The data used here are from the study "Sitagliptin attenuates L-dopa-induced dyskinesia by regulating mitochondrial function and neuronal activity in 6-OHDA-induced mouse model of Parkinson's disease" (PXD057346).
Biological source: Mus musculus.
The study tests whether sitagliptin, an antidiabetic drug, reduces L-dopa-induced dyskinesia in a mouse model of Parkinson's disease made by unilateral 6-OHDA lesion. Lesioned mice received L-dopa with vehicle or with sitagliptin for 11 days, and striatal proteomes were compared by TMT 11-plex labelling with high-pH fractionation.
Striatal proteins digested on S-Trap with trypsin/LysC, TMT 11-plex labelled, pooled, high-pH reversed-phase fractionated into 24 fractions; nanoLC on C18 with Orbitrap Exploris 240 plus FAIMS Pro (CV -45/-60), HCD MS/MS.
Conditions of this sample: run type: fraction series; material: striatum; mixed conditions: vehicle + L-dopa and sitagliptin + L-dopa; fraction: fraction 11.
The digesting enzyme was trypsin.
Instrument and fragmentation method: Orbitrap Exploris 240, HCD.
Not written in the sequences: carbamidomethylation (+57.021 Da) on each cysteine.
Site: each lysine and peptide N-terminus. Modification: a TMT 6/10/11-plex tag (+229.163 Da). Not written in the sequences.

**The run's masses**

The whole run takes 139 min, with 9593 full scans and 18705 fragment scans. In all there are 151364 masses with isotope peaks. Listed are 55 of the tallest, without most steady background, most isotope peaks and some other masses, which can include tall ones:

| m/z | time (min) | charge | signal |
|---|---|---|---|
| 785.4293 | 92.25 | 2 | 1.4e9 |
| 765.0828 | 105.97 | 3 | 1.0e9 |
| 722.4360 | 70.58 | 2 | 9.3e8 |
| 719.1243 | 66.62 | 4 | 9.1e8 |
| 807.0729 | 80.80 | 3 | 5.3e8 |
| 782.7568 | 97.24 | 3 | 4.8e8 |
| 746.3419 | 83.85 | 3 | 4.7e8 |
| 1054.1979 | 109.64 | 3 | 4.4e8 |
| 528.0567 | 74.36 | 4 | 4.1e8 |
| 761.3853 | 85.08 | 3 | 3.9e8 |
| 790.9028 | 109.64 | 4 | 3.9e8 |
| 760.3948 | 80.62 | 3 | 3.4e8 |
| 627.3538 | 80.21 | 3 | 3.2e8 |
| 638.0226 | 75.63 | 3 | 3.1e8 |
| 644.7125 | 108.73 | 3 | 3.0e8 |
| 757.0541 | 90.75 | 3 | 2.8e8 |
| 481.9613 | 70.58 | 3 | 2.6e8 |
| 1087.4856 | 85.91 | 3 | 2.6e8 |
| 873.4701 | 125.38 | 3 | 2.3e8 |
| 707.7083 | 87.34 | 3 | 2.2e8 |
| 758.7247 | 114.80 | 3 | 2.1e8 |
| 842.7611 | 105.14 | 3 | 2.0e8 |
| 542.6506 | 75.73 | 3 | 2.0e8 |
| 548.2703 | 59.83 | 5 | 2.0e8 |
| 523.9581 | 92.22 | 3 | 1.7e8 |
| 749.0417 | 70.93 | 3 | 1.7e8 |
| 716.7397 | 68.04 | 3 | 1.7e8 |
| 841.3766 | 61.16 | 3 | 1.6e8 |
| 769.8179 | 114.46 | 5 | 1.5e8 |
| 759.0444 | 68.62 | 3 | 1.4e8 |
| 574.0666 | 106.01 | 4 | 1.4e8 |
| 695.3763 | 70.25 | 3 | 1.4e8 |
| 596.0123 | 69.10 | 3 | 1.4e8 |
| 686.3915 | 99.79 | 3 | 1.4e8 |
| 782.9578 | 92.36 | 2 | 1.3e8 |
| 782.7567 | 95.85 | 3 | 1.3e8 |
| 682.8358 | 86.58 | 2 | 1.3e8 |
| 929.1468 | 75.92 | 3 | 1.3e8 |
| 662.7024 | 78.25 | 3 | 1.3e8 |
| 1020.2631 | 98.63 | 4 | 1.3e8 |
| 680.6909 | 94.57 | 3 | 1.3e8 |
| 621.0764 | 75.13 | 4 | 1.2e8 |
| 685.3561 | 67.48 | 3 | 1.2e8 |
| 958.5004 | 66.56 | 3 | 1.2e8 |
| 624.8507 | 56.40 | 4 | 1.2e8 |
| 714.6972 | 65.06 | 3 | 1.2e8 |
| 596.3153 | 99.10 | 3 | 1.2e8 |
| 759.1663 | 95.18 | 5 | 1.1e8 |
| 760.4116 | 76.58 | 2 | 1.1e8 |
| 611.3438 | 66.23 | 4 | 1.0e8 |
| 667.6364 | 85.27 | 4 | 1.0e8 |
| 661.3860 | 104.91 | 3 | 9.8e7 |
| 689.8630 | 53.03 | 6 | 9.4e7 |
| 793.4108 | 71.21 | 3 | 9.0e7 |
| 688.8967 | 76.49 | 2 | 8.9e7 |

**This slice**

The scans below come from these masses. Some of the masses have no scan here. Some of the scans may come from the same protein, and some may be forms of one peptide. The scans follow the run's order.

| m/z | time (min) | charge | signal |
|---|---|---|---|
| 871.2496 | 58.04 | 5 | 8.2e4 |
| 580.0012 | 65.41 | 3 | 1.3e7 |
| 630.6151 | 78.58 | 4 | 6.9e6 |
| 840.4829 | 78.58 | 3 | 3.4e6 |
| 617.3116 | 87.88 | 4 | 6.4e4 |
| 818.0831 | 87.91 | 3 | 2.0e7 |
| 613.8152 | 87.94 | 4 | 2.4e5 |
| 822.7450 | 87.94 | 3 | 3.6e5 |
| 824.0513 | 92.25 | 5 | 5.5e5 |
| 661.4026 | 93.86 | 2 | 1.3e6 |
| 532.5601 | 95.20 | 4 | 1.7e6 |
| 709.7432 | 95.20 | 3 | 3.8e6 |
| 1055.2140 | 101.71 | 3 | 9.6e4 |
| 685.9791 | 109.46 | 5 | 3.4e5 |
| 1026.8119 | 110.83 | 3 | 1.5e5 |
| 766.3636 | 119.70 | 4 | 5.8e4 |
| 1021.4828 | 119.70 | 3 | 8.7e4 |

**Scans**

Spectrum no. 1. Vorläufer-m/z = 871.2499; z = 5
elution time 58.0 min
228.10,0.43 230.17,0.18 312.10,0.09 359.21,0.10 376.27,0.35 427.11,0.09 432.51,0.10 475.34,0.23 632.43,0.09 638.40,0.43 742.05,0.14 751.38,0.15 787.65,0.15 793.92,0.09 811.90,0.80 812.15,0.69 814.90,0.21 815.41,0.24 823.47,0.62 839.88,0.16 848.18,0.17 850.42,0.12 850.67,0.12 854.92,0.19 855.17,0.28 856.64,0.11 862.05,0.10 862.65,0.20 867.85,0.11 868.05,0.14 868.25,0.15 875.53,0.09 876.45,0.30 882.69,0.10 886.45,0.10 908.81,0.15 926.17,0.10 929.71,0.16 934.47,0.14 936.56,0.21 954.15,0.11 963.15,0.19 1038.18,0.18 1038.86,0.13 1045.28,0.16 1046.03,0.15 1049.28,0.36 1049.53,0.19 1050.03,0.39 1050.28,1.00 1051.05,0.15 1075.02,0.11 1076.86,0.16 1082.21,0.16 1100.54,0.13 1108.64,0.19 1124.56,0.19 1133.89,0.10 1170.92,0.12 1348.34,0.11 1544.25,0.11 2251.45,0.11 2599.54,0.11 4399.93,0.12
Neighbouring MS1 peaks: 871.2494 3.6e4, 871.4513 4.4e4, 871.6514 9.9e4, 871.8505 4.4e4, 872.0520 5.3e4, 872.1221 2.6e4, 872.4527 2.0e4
Interpreted peaks: 230.17 cleaved tag | 359.21 b1+ | 376.27 y1+ | 475.34 y2+ | 638.40 y3+ | 751.38 b19+++ | 814.90 b13++ | 815.41 b13++ M+1 | 823.47 y5+ | 867.85 p-NH3^5 | 868.05 p-NH3^5 M+1 | 868.25 p-NH3^5 M+2 | 908.81 y24+++ | 936.56 y6+ | 1051.05 y18++ | 1082.21 b29+++ | 1108.64 y8+
Possible peptides:
- ESAPVIREEATSELPGAERPGRPASSPQDATIGQYVK 0.90
Protein: KN motif and ankyrin repeat domain-containing protein 4 (Kank4, Q6P9J5)

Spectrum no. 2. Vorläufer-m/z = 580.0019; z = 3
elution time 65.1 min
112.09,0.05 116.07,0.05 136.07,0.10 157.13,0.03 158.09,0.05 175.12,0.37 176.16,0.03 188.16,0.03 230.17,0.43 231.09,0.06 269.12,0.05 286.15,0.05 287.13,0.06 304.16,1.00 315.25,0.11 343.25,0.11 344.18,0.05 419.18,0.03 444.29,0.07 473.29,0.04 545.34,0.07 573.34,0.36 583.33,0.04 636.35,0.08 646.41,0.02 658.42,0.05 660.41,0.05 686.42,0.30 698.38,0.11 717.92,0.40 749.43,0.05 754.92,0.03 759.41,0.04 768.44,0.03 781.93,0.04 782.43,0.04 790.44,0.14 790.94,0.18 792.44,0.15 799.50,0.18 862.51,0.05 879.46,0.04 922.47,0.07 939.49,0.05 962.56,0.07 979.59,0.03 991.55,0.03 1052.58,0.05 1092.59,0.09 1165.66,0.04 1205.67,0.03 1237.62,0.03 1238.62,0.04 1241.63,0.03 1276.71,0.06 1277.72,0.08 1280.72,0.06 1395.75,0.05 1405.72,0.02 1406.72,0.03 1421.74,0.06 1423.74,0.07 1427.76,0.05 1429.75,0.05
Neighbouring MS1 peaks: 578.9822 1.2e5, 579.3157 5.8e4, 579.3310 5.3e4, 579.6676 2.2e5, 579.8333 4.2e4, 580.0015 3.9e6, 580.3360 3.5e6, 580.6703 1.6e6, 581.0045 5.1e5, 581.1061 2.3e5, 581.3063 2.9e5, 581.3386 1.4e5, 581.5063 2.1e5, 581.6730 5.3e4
Interpreted peaks: 112.09 imm. R-NH3 | 136.07 imm. Y | 158.09 y1-NH3+ | 175.12 y1+ | 230.17 cleaved tag | 231.09 int. TE | 286.15 y2-H2O+ | 287.13 y2-NH3+ | 304.16 y2+ | 315.25 a1+ | 343.25 b1+ | 344.18 int. TEL | 419.18 y3+ | 444.29 b2+ | 473.29 int. KD | 545.34 a3+ | 573.34 b3+ | 583.33 y7++ | 636.35 int. YKD | 658.42 a4+ | 660.41 b7++ | 686.42 b4+ | 698.38 y9++ | 717.92 b8++ | 749.43 int. LYKD | 759.41 y4-NH3+ | 799.50 b5+ | 922.47 y5-NH3+ | 939.49 y5+ | 962.56 b6+ | 1052.58 y6+ | 1165.66 y7+ | 1395.75 y9+
Possible peptides:
- ITELLYKDER 0.99
Protein: Leucine-rich PPR motif-containing protein, mitochondrial (Lrpprc, Q6PB66)

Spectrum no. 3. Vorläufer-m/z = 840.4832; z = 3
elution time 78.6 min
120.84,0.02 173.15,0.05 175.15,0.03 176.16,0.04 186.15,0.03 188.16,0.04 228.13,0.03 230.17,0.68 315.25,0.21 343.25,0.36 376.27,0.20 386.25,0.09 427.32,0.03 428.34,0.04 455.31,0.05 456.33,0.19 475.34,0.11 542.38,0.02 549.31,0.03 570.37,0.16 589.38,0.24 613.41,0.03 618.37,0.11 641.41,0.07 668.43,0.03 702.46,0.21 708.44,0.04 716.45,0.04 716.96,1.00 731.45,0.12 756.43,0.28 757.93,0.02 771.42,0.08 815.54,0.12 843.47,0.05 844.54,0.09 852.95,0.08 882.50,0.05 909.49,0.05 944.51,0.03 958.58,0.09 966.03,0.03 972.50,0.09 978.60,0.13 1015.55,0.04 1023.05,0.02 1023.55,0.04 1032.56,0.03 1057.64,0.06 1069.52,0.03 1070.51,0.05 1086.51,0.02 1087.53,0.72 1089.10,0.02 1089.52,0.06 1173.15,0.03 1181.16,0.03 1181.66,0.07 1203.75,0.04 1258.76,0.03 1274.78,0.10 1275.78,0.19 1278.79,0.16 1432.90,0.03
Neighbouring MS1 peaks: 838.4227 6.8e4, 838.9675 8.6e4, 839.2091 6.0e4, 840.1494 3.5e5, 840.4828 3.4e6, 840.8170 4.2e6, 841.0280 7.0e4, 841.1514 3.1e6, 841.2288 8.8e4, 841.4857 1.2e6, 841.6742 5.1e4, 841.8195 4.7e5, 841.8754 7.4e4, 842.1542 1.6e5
Interpreted peaks: 228.13 int. IN | 230.17 cleaved tag | 315.25 a1+ | 343.25 b1+ | 376.27 y1+ | 427.32 int. PK-CO | 428.34 a2+ | 455.31 int. PK | 456.33 b2+ | 475.34 y2+ | 542.38 a3+ | 570.37 b3+ | 589.38 y3+ | 613.41 a4+ | 618.37 int. PKY | 641.41 b4+ | 668.43 y7++ | 702.46 y4+ | 708.44 y8-NH3++ | 716.96 y8++ | 731.45 int. PKYI | 756.43 b5+ | 771.42 b10++ | 815.54 y5+ | 843.47 b6+ | 844.54 int. PKYII | 852.95 b11++ | 882.50 y11++ | 909.49 b12++ | 944.51 a7+ | 958.58 int. PKYIIN | 966.03 b13++ | 972.50 b7+ | 978.60 y6+ | 1023.05 b14++ | 1023.55 y14-H2O++ | 1032.56 y14++ | 1069.52 b8-H2O+ | 1070.51 b8-NH3+ | 1087.53 b8+ | 1089.10 y15++ | 1432.90 y8+
Possible peptides:
- IINADSEDPKYIINVK 0.99
Protein: 26S proteasome regulatory subunit 7 (Psmc2, P46471)

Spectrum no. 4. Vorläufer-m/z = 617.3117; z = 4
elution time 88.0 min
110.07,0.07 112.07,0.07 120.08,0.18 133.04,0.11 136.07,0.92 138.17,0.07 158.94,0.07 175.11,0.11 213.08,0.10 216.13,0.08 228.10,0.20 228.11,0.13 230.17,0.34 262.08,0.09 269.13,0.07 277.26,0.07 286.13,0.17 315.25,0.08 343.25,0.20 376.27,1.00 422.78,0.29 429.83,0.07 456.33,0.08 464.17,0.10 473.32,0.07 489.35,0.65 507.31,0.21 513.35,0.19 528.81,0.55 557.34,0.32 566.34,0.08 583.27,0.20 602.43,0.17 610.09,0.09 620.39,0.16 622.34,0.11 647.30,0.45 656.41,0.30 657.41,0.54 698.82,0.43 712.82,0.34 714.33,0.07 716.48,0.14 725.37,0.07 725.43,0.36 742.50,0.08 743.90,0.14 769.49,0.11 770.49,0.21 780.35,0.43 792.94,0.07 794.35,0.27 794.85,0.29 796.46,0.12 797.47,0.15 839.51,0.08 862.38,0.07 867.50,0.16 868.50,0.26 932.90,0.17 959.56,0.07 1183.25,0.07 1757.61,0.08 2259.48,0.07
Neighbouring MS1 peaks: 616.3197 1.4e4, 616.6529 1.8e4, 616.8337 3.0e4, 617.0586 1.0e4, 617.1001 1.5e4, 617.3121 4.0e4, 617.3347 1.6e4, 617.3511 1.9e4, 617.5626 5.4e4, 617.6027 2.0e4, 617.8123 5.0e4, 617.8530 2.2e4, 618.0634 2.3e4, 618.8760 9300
Interpreted peaks: 120.08 imm. F | 133.04 imm. C(cam) | 136.07 imm. Y | 230.17 cleaved tag | 315.25 a1+ | 343.25 b1+ | 376.27 y1+ | 489.35 y2+ | 583.27 b7++ | 602.43 y3+ | 647.30 b8++ | 712.82 b9++ | 716.48 y4+ | 794.35 b10++ | 794.85 b10++ M+1 | 932.90 b12++
Possible peptides:
- LFECDRDQMYYNLLK 0.99
Protein: Leucine-rich PPR motif-containing protein, mitochondrial (Lrpprc, Q6PB66)

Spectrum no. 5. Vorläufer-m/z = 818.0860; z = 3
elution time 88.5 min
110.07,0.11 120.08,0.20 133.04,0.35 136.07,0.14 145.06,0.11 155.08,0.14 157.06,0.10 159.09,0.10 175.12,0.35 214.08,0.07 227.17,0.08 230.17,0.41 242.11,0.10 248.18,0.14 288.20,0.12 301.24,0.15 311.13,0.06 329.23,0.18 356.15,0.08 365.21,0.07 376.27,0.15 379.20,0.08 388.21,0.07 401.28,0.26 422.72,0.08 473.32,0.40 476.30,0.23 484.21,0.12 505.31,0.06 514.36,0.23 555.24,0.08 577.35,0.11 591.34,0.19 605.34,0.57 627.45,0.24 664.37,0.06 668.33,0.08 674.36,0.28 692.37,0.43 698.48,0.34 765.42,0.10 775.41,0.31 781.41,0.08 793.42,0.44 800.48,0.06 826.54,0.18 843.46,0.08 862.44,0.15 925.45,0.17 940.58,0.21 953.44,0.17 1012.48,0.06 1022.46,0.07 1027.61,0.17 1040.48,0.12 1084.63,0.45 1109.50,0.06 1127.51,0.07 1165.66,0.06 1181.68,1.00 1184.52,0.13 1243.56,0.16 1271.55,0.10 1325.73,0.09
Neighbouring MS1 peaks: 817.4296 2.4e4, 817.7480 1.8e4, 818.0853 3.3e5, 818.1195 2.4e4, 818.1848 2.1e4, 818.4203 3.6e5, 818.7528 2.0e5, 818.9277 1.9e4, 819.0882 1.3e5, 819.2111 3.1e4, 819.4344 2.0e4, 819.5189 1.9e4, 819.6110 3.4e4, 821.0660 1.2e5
Interpreted peaks: 120.08 imm. F | 133.04 imm. C(cam) | 145.06 int. SG | 155.08 int. PG | 175.12 y1+ | 227.17 int. LL | 230.17 cleaved tag | 242.11 int. GSP | 288.20 y2+ | 301.24 a1+ | 329.23 b1+ | 356.15 int. PGSN | 401.28 y3+ | 476.30 b2+ | 484.21 int. PGSNQ | 514.36 y4+ | 555.24 int. PGSNQA | 577.35 a3+ | 591.34 y11++ | 605.34 b3+ | 627.45 y5+ | 664.37 a4+ | 674.36 b4-H2O+ | 692.37 b4+ | 698.48 y6+ | 765.42 a5+ | 775.41 b5-H2O+ | 793.42 b5+ | 826.54 y7+ | 925.45 a6+ | 940.58 y8+ | 953.44 b6+ | 1012.48 a7+ | 1022.46 b7-H2O+ | 1027.61 y9+ | 1040.48 b7+ | 1084.63 y10+ | 1109.50 b8-H2O+ | 1127.51 b8+ | 1181.68 y11+ | 1184.52 b9+ | 1243.56 a10+ | 1271.55 b10+ | 1325.73 y13+
Possible peptides:
- VFESTCSSGSPGSNQALLLLR 0.99
Protein: Leucine-rich PPR motif-containing protein, mitochondrial (Lrpprc, Q6PB66)

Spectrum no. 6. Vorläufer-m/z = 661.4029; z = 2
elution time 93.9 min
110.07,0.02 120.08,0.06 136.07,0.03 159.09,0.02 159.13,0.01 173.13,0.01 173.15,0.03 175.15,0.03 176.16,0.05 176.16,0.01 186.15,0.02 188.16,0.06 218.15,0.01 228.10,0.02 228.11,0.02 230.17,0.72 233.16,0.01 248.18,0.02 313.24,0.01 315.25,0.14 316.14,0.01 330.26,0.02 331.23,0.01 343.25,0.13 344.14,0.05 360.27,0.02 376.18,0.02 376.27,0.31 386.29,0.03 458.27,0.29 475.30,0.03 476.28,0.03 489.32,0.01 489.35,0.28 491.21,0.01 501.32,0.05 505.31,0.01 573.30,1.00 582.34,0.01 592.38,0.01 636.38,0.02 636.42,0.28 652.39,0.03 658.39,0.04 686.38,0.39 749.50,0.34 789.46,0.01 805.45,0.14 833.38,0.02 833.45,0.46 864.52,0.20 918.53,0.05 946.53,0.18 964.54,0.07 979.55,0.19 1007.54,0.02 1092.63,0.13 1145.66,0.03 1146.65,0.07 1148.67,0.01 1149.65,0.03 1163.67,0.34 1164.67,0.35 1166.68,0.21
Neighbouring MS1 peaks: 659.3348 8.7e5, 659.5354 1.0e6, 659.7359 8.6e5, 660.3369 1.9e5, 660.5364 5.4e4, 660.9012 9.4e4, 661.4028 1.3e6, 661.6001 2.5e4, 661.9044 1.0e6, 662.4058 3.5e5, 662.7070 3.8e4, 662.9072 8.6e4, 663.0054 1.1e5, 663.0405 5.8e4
Interpreted peaks: 120.08 imm. F | 230.17 cleaved tag | 315.25 a1+ | 343.25 b1+ | 344.14 int. DDL | 376.18 int. DLF | 376.27 y1+ | 458.27 b2+ | 489.35 y2+ | 491.21 int. DDLF | 573.30 b3+ | 636.42 y3+ | 652.39 p-H2O++ | 658.39 a4+ | 686.38 b4+ | 749.50 y4+ | 805.45 a5+ | 833.45 b5+ | 864.52 y5+ | 918.53 a6+ | 946.53 b6+ | 979.55 y6+
Possible peptides:
- LDDLFLK 0.90
Protein: Leucine-rich PPR motif-containing protein, mitochondrial (Lrpprc, Q6PB66)

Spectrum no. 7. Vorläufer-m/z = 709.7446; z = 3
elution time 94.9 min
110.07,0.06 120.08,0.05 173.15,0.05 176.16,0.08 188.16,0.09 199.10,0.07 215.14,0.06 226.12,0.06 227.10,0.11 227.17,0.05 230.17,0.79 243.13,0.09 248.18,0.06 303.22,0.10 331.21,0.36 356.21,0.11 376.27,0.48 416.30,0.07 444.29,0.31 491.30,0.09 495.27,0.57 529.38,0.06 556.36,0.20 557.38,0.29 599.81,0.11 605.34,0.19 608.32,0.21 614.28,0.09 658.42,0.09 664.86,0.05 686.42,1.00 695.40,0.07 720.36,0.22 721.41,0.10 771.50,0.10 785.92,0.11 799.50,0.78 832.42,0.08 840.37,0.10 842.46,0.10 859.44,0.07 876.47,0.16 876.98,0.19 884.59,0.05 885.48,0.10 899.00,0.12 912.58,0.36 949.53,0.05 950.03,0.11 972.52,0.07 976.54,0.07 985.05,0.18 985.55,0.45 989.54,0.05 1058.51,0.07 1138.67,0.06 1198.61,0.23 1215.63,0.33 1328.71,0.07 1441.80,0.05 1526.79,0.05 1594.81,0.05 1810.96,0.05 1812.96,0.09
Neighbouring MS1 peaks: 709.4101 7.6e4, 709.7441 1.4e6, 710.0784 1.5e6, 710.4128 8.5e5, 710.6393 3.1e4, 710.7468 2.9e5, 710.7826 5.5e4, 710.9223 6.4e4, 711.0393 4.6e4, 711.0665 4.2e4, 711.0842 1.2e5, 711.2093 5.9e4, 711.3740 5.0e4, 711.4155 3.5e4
Interpreted peaks: 199.10 int. PE-CO | 215.14 int. LE-CO | 227.10 int. PE | 227.17 int. LL | 230.17 cleaved tag | 243.13 int. LE | 303.22 a1+ | 331.21 b1+ | 356.21 int. LLE | 376.27 y1+ | 416.30 a2+ | 444.29 b2+ | 491.30 y2+ | 495.27 y6++ | 529.38 a3+ | 557.38 b3+ | 599.81 y8-NH3++ | 605.34 y3+ | 608.32 y8++ | 658.42 a4+ | 664.86 y9++ | 686.42 b4+ | 720.36 y4+ | 721.41 y10++ | 771.50 a5+ | 785.92 y11++ | 799.50 b5+ | 842.46 y12++ | 859.44 y5-NH3+ | 884.59 a6+ | 899.00 y13++ | 912.58 b6+ | 972.52 y6-NH3+ | 989.54 y6+ | 1138.67 b8+ | 1198.61 y8-NH3+ | 1215.63 y8+ | 1328.71 y9+ | 1441.80 y10+
Possible peptides:
- TLLELIPELRDNDK 0.99
Protein: Leucine-rich PPR motif-containing protein, mitochondrial (Lrpprc, Q6PB66)

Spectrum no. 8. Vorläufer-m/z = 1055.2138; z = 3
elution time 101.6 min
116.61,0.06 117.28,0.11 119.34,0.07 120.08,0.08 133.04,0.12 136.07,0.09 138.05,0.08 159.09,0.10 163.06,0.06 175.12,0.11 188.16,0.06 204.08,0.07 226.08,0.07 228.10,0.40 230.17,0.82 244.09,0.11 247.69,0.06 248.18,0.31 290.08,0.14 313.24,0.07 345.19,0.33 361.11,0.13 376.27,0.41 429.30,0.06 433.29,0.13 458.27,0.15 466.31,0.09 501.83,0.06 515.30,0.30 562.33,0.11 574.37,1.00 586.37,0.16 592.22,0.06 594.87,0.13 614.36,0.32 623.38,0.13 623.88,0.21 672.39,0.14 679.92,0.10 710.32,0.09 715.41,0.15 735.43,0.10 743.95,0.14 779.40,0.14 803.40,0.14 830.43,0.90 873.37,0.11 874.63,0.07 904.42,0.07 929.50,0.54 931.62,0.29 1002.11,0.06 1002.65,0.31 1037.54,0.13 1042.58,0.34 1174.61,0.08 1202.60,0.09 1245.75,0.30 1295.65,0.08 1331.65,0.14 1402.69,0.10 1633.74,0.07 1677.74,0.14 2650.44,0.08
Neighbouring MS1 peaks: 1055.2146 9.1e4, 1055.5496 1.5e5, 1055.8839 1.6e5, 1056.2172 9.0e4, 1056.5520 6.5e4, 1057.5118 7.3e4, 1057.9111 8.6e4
Interpreted peaks: 133.04 imm. C(cam) | 159.09 imm. W | 230.17 cleaved tag | 244.09 int. DQ | 290.08 int. CE | 345.19 b1+ | 361.11 int. CEA | 376.27 y1+ | 429.30 int. AK | 458.27 b2+ | 466.31 y4++ | 501.83 y5++ | 515.30 b3+ | 574.37 y3+ | 586.37 a4+ | 594.87 y6++ | 614.36 b4+ | 623.38 y7++ | 672.39 int. GWAK | 679.92 y8++ | 715.41 b5+ | 735.43 y9-NH3++ | 743.95 y9++ | 830.43 b6+ | 929.50 b7+ | 931.62 y4+ | 1002.65 y5+ | 1042.58 b8+ | 1174.61 a9+ | 1202.60 b9+ | 1245.75 y7+ | 1331.65 b10+ | 1402.69 b11+ | 1677.74 b13+
Possible peptides:
- DLGVTDVLCEACDQLGWAKPTK 0.99
Protein: Probable ATP-dependent RNA helicase DDX47 (Ddx47, Q9CWX9)

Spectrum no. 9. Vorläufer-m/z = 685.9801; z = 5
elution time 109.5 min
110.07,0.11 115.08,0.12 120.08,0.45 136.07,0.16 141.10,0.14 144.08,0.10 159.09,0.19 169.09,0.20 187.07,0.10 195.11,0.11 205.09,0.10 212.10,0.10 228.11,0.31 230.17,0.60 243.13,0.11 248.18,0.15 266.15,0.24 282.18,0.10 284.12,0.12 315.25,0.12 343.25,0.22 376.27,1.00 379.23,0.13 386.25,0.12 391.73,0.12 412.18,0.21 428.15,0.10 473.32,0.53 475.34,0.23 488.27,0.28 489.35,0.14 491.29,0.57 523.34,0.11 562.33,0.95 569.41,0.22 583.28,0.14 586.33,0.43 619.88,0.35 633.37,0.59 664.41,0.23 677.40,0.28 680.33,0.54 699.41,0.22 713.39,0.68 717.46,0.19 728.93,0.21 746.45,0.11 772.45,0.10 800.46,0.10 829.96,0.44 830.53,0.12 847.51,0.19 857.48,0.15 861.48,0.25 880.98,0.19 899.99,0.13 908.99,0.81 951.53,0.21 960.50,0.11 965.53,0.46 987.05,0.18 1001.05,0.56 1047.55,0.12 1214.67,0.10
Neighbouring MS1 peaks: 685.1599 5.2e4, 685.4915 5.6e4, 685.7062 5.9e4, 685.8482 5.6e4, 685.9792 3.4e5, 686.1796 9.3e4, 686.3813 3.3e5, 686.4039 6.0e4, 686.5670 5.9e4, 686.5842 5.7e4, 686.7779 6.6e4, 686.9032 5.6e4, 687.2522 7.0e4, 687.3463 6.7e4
Interpreted peaks: 141.10 int. AP-CO | 159.09 imm. W | 169.09 int. AP | 187.07 int. AD | 195.11 int. PP | 230.17 cleaved tag | 243.13 int. EL | 266.15 int. APP | 282.18 int. LAP | 315.25 a1+ | 343.25 b1+ | 376.27 y1+ | 379.23 int. LAPP | 491.29 y2+ | 562.33 y3+ | 583.28 int. PALWD | 586.33 b3+ | 633.37 y4+ | 664.41 b8++ | 680.33 int. PPALWD | 699.41 b4+ | 713.39 y11++ | 728.93 b9++ | 746.45 y5+ | 772.45 b10++ | 800.46 b5+ | 829.96 b11++ | 857.48 b6+ | 861.48 y6+ | 899.99 b13-H2O++ | 908.99 b13++ | 965.53 b14++ | 1001.05 b15++ | 1047.55 y7+
Possible peptides:
- INELTGIKESDTGLAPPALWDLAADK 0.99
Protein: 26S proteasome regulatory subunit 7 (Psmc2, P46471)

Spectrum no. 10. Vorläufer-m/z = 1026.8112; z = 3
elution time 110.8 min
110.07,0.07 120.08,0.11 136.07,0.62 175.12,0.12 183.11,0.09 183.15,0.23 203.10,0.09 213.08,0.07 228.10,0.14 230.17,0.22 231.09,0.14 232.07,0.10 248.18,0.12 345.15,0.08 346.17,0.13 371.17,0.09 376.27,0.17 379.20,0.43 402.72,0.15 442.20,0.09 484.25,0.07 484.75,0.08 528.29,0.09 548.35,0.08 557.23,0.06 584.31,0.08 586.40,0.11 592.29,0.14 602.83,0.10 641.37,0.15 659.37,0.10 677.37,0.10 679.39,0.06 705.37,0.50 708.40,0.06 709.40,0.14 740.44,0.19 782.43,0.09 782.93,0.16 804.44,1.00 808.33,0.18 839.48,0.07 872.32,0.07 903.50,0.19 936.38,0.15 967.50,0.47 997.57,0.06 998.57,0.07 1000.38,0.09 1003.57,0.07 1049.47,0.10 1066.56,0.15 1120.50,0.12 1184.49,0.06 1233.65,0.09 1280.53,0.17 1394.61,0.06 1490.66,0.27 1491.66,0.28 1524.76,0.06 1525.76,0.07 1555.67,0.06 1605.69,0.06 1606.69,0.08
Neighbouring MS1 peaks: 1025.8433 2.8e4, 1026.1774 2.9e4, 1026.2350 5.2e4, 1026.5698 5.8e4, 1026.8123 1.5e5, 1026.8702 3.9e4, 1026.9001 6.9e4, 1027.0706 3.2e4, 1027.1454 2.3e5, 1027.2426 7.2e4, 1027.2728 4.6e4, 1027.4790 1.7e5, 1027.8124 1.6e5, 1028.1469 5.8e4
Interpreted peaks: 120.08 imm. F | 136.07 imm. Y | 175.12 y1+ | 230.17 cleaved tag | 345.15 int. ICA | 371.17 int. PIC | 379.20 y3+ | 442.20 int. PICA | 528.29 b4-CH4SO+ | 557.23 y9++ | 592.29 b4+ | 641.37 b5-CH4SO+ | 677.37 a5+ | 705.37 b5+ | 740.44 b6-CH4SO+ | 804.44 b6+ | 808.33 y7-CH4SO+ | 872.32 y7+ | 903.50 b7-CH4SO+ | 936.38 y8-CH4SO+ | 967.50 b7+ | 1000.38 y8+ | 1049.47 y9-CH4SO+ | 1066.56 b8+ | 1120.50 y10-CH4SO+ | 1184.49 y10+ | 1280.53 y11-CH4SO+ | 1490.66 y13-CH4SO+ | 1491.66 y13-CH4SO+ M+1 | 1524.76 b12+ | 1525.76 b12+ M+1 | 1605.69 y14-CH4SO+ | 1606.69 y14-CH4SO+ M+1
Possible peptides:
- AM(+15.99)GSIVYVTEIDPICALQACM(+15.99)DGFR 0.90
Protein: Putative adenosylhomocysteinase 3 (Ahcyl2, Q68FL4)

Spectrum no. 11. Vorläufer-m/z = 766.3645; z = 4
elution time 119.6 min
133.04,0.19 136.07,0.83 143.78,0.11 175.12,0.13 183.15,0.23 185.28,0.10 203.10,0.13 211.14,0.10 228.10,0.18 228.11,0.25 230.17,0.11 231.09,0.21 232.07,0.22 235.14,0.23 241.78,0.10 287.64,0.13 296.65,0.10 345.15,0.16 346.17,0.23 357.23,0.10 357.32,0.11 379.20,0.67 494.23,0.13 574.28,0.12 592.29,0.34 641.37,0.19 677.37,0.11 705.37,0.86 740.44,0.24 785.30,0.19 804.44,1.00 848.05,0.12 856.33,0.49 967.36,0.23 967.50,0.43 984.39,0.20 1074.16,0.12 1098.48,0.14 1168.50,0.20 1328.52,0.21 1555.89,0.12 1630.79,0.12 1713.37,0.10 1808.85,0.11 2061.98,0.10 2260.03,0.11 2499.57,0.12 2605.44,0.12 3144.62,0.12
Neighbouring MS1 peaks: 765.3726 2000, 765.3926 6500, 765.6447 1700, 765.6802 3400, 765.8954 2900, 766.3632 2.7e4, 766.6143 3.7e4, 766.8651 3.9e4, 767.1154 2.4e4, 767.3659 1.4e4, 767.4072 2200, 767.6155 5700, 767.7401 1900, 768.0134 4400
Relative to scan 10, the neutral mass is about 15.98 Da lighter. Recurring here: scan 10's b4+, b5+, b6+, b7+, y1+ and y3+. Shifted by that mass: that scan's y7+ to 856.33, y8+ to 984.39, y10+ to 1168.50.
Interpreted peaks: 133.04 imm. C(cam) | 136.07 imm. Y | 175.12 y1+ | 183.15 int. PI-CO | 203.10 int. TE-CO | 211.14 int. PI | 230.17 cleaved tag | 231.09 int. TE | 232.07 int. CA | 345.15 int. ICA | 379.20 y3+ | 494.23 y4+ | 574.28 b4-H2O+ | 592.29 b4+ | 641.37 b5-CH4SO+ | 677.37 a5+ | 705.37 b5+ | 740.44 b6-CH4SO+ | 785.30 y6+ | 804.44 b6+ | 856.33 y7+ | 967.36 y8-NH3+ | 967.50 b7+ | 984.39 y8+ | 1168.50 y10+ | 1328.52 y11+
Possible peptides:
- AM(+15.99)GSIVYVTEIDPICALQACMDGFR 0.90
Protein: Putative adenosylhomocysteinase 3 (Ahcyl2, Q68FL4)

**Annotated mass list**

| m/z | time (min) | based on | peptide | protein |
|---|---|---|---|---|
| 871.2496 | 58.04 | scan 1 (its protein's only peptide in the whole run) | ESAPVIREEATSELPGAERPGRPASSPQDATIGQYVK | Kank4 (rests on one peptide) |
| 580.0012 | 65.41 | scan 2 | ITELLYKDER | Lrpprc |
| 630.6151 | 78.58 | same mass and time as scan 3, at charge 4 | IINADSEDPKYIINVK | Psmc2 |
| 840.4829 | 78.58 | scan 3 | IINADSEDPKYIINVK | Psmc2 |
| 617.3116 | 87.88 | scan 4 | LFECDRDQMYYNLLK | Lrpprc |
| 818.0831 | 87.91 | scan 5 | VFESTCSSGSPGSNQALLLLR | Lrpprc |
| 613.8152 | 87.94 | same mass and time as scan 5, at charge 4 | VFESTCSSGSPGSNQALLLLR | Lrpprc |
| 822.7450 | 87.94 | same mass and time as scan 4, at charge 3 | LFECDRDQMYYNLLK | Lrpprc |
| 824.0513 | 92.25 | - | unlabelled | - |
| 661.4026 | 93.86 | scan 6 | LDDLFLK | Lrpprc |
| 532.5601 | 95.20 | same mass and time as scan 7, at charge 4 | TLLELIPELRDNDK | Lrpprc |
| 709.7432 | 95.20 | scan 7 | TLLELIPELRDNDK | Lrpprc |
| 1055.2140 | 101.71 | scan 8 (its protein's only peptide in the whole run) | DLGVTDVLCEACDQLGWAKPTK | Ddx47 (rests on one peptide) |
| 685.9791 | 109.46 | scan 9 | INELTGIKESDTGLAPPALWDLAADK | Psmc2 |
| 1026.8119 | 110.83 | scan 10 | AM(+15.99)GSIVYVTEIDPICALQACM(+15.99)DGFR | Ahcyl2 |
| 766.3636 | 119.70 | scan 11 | AM(+15.99)GSIVYVTEIDPICALQACMDGFR | Ahcyl2 |
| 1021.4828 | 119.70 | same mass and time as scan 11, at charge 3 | AM(+15.99)GSIVYVTEIDPICALQACMDGFR | Ahcyl2 |

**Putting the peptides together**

- Scans 2, 4, 5, 6 and 7: 5 peptides of Leucine-rich PPR motif-containing protein, mitochondrial (Lrpprc, Q6PB66). These scans cover residues 107-127, 559-568, 948-962, 1304-1317 and 1349-1355 of its 1392 residues.
- Scans 3 and 9: 2 peptides of 26S proteasome regulatory subunit 7 (Psmc2, P46471). These scans cover residues 59-84 and 101-116 of its 433 residues.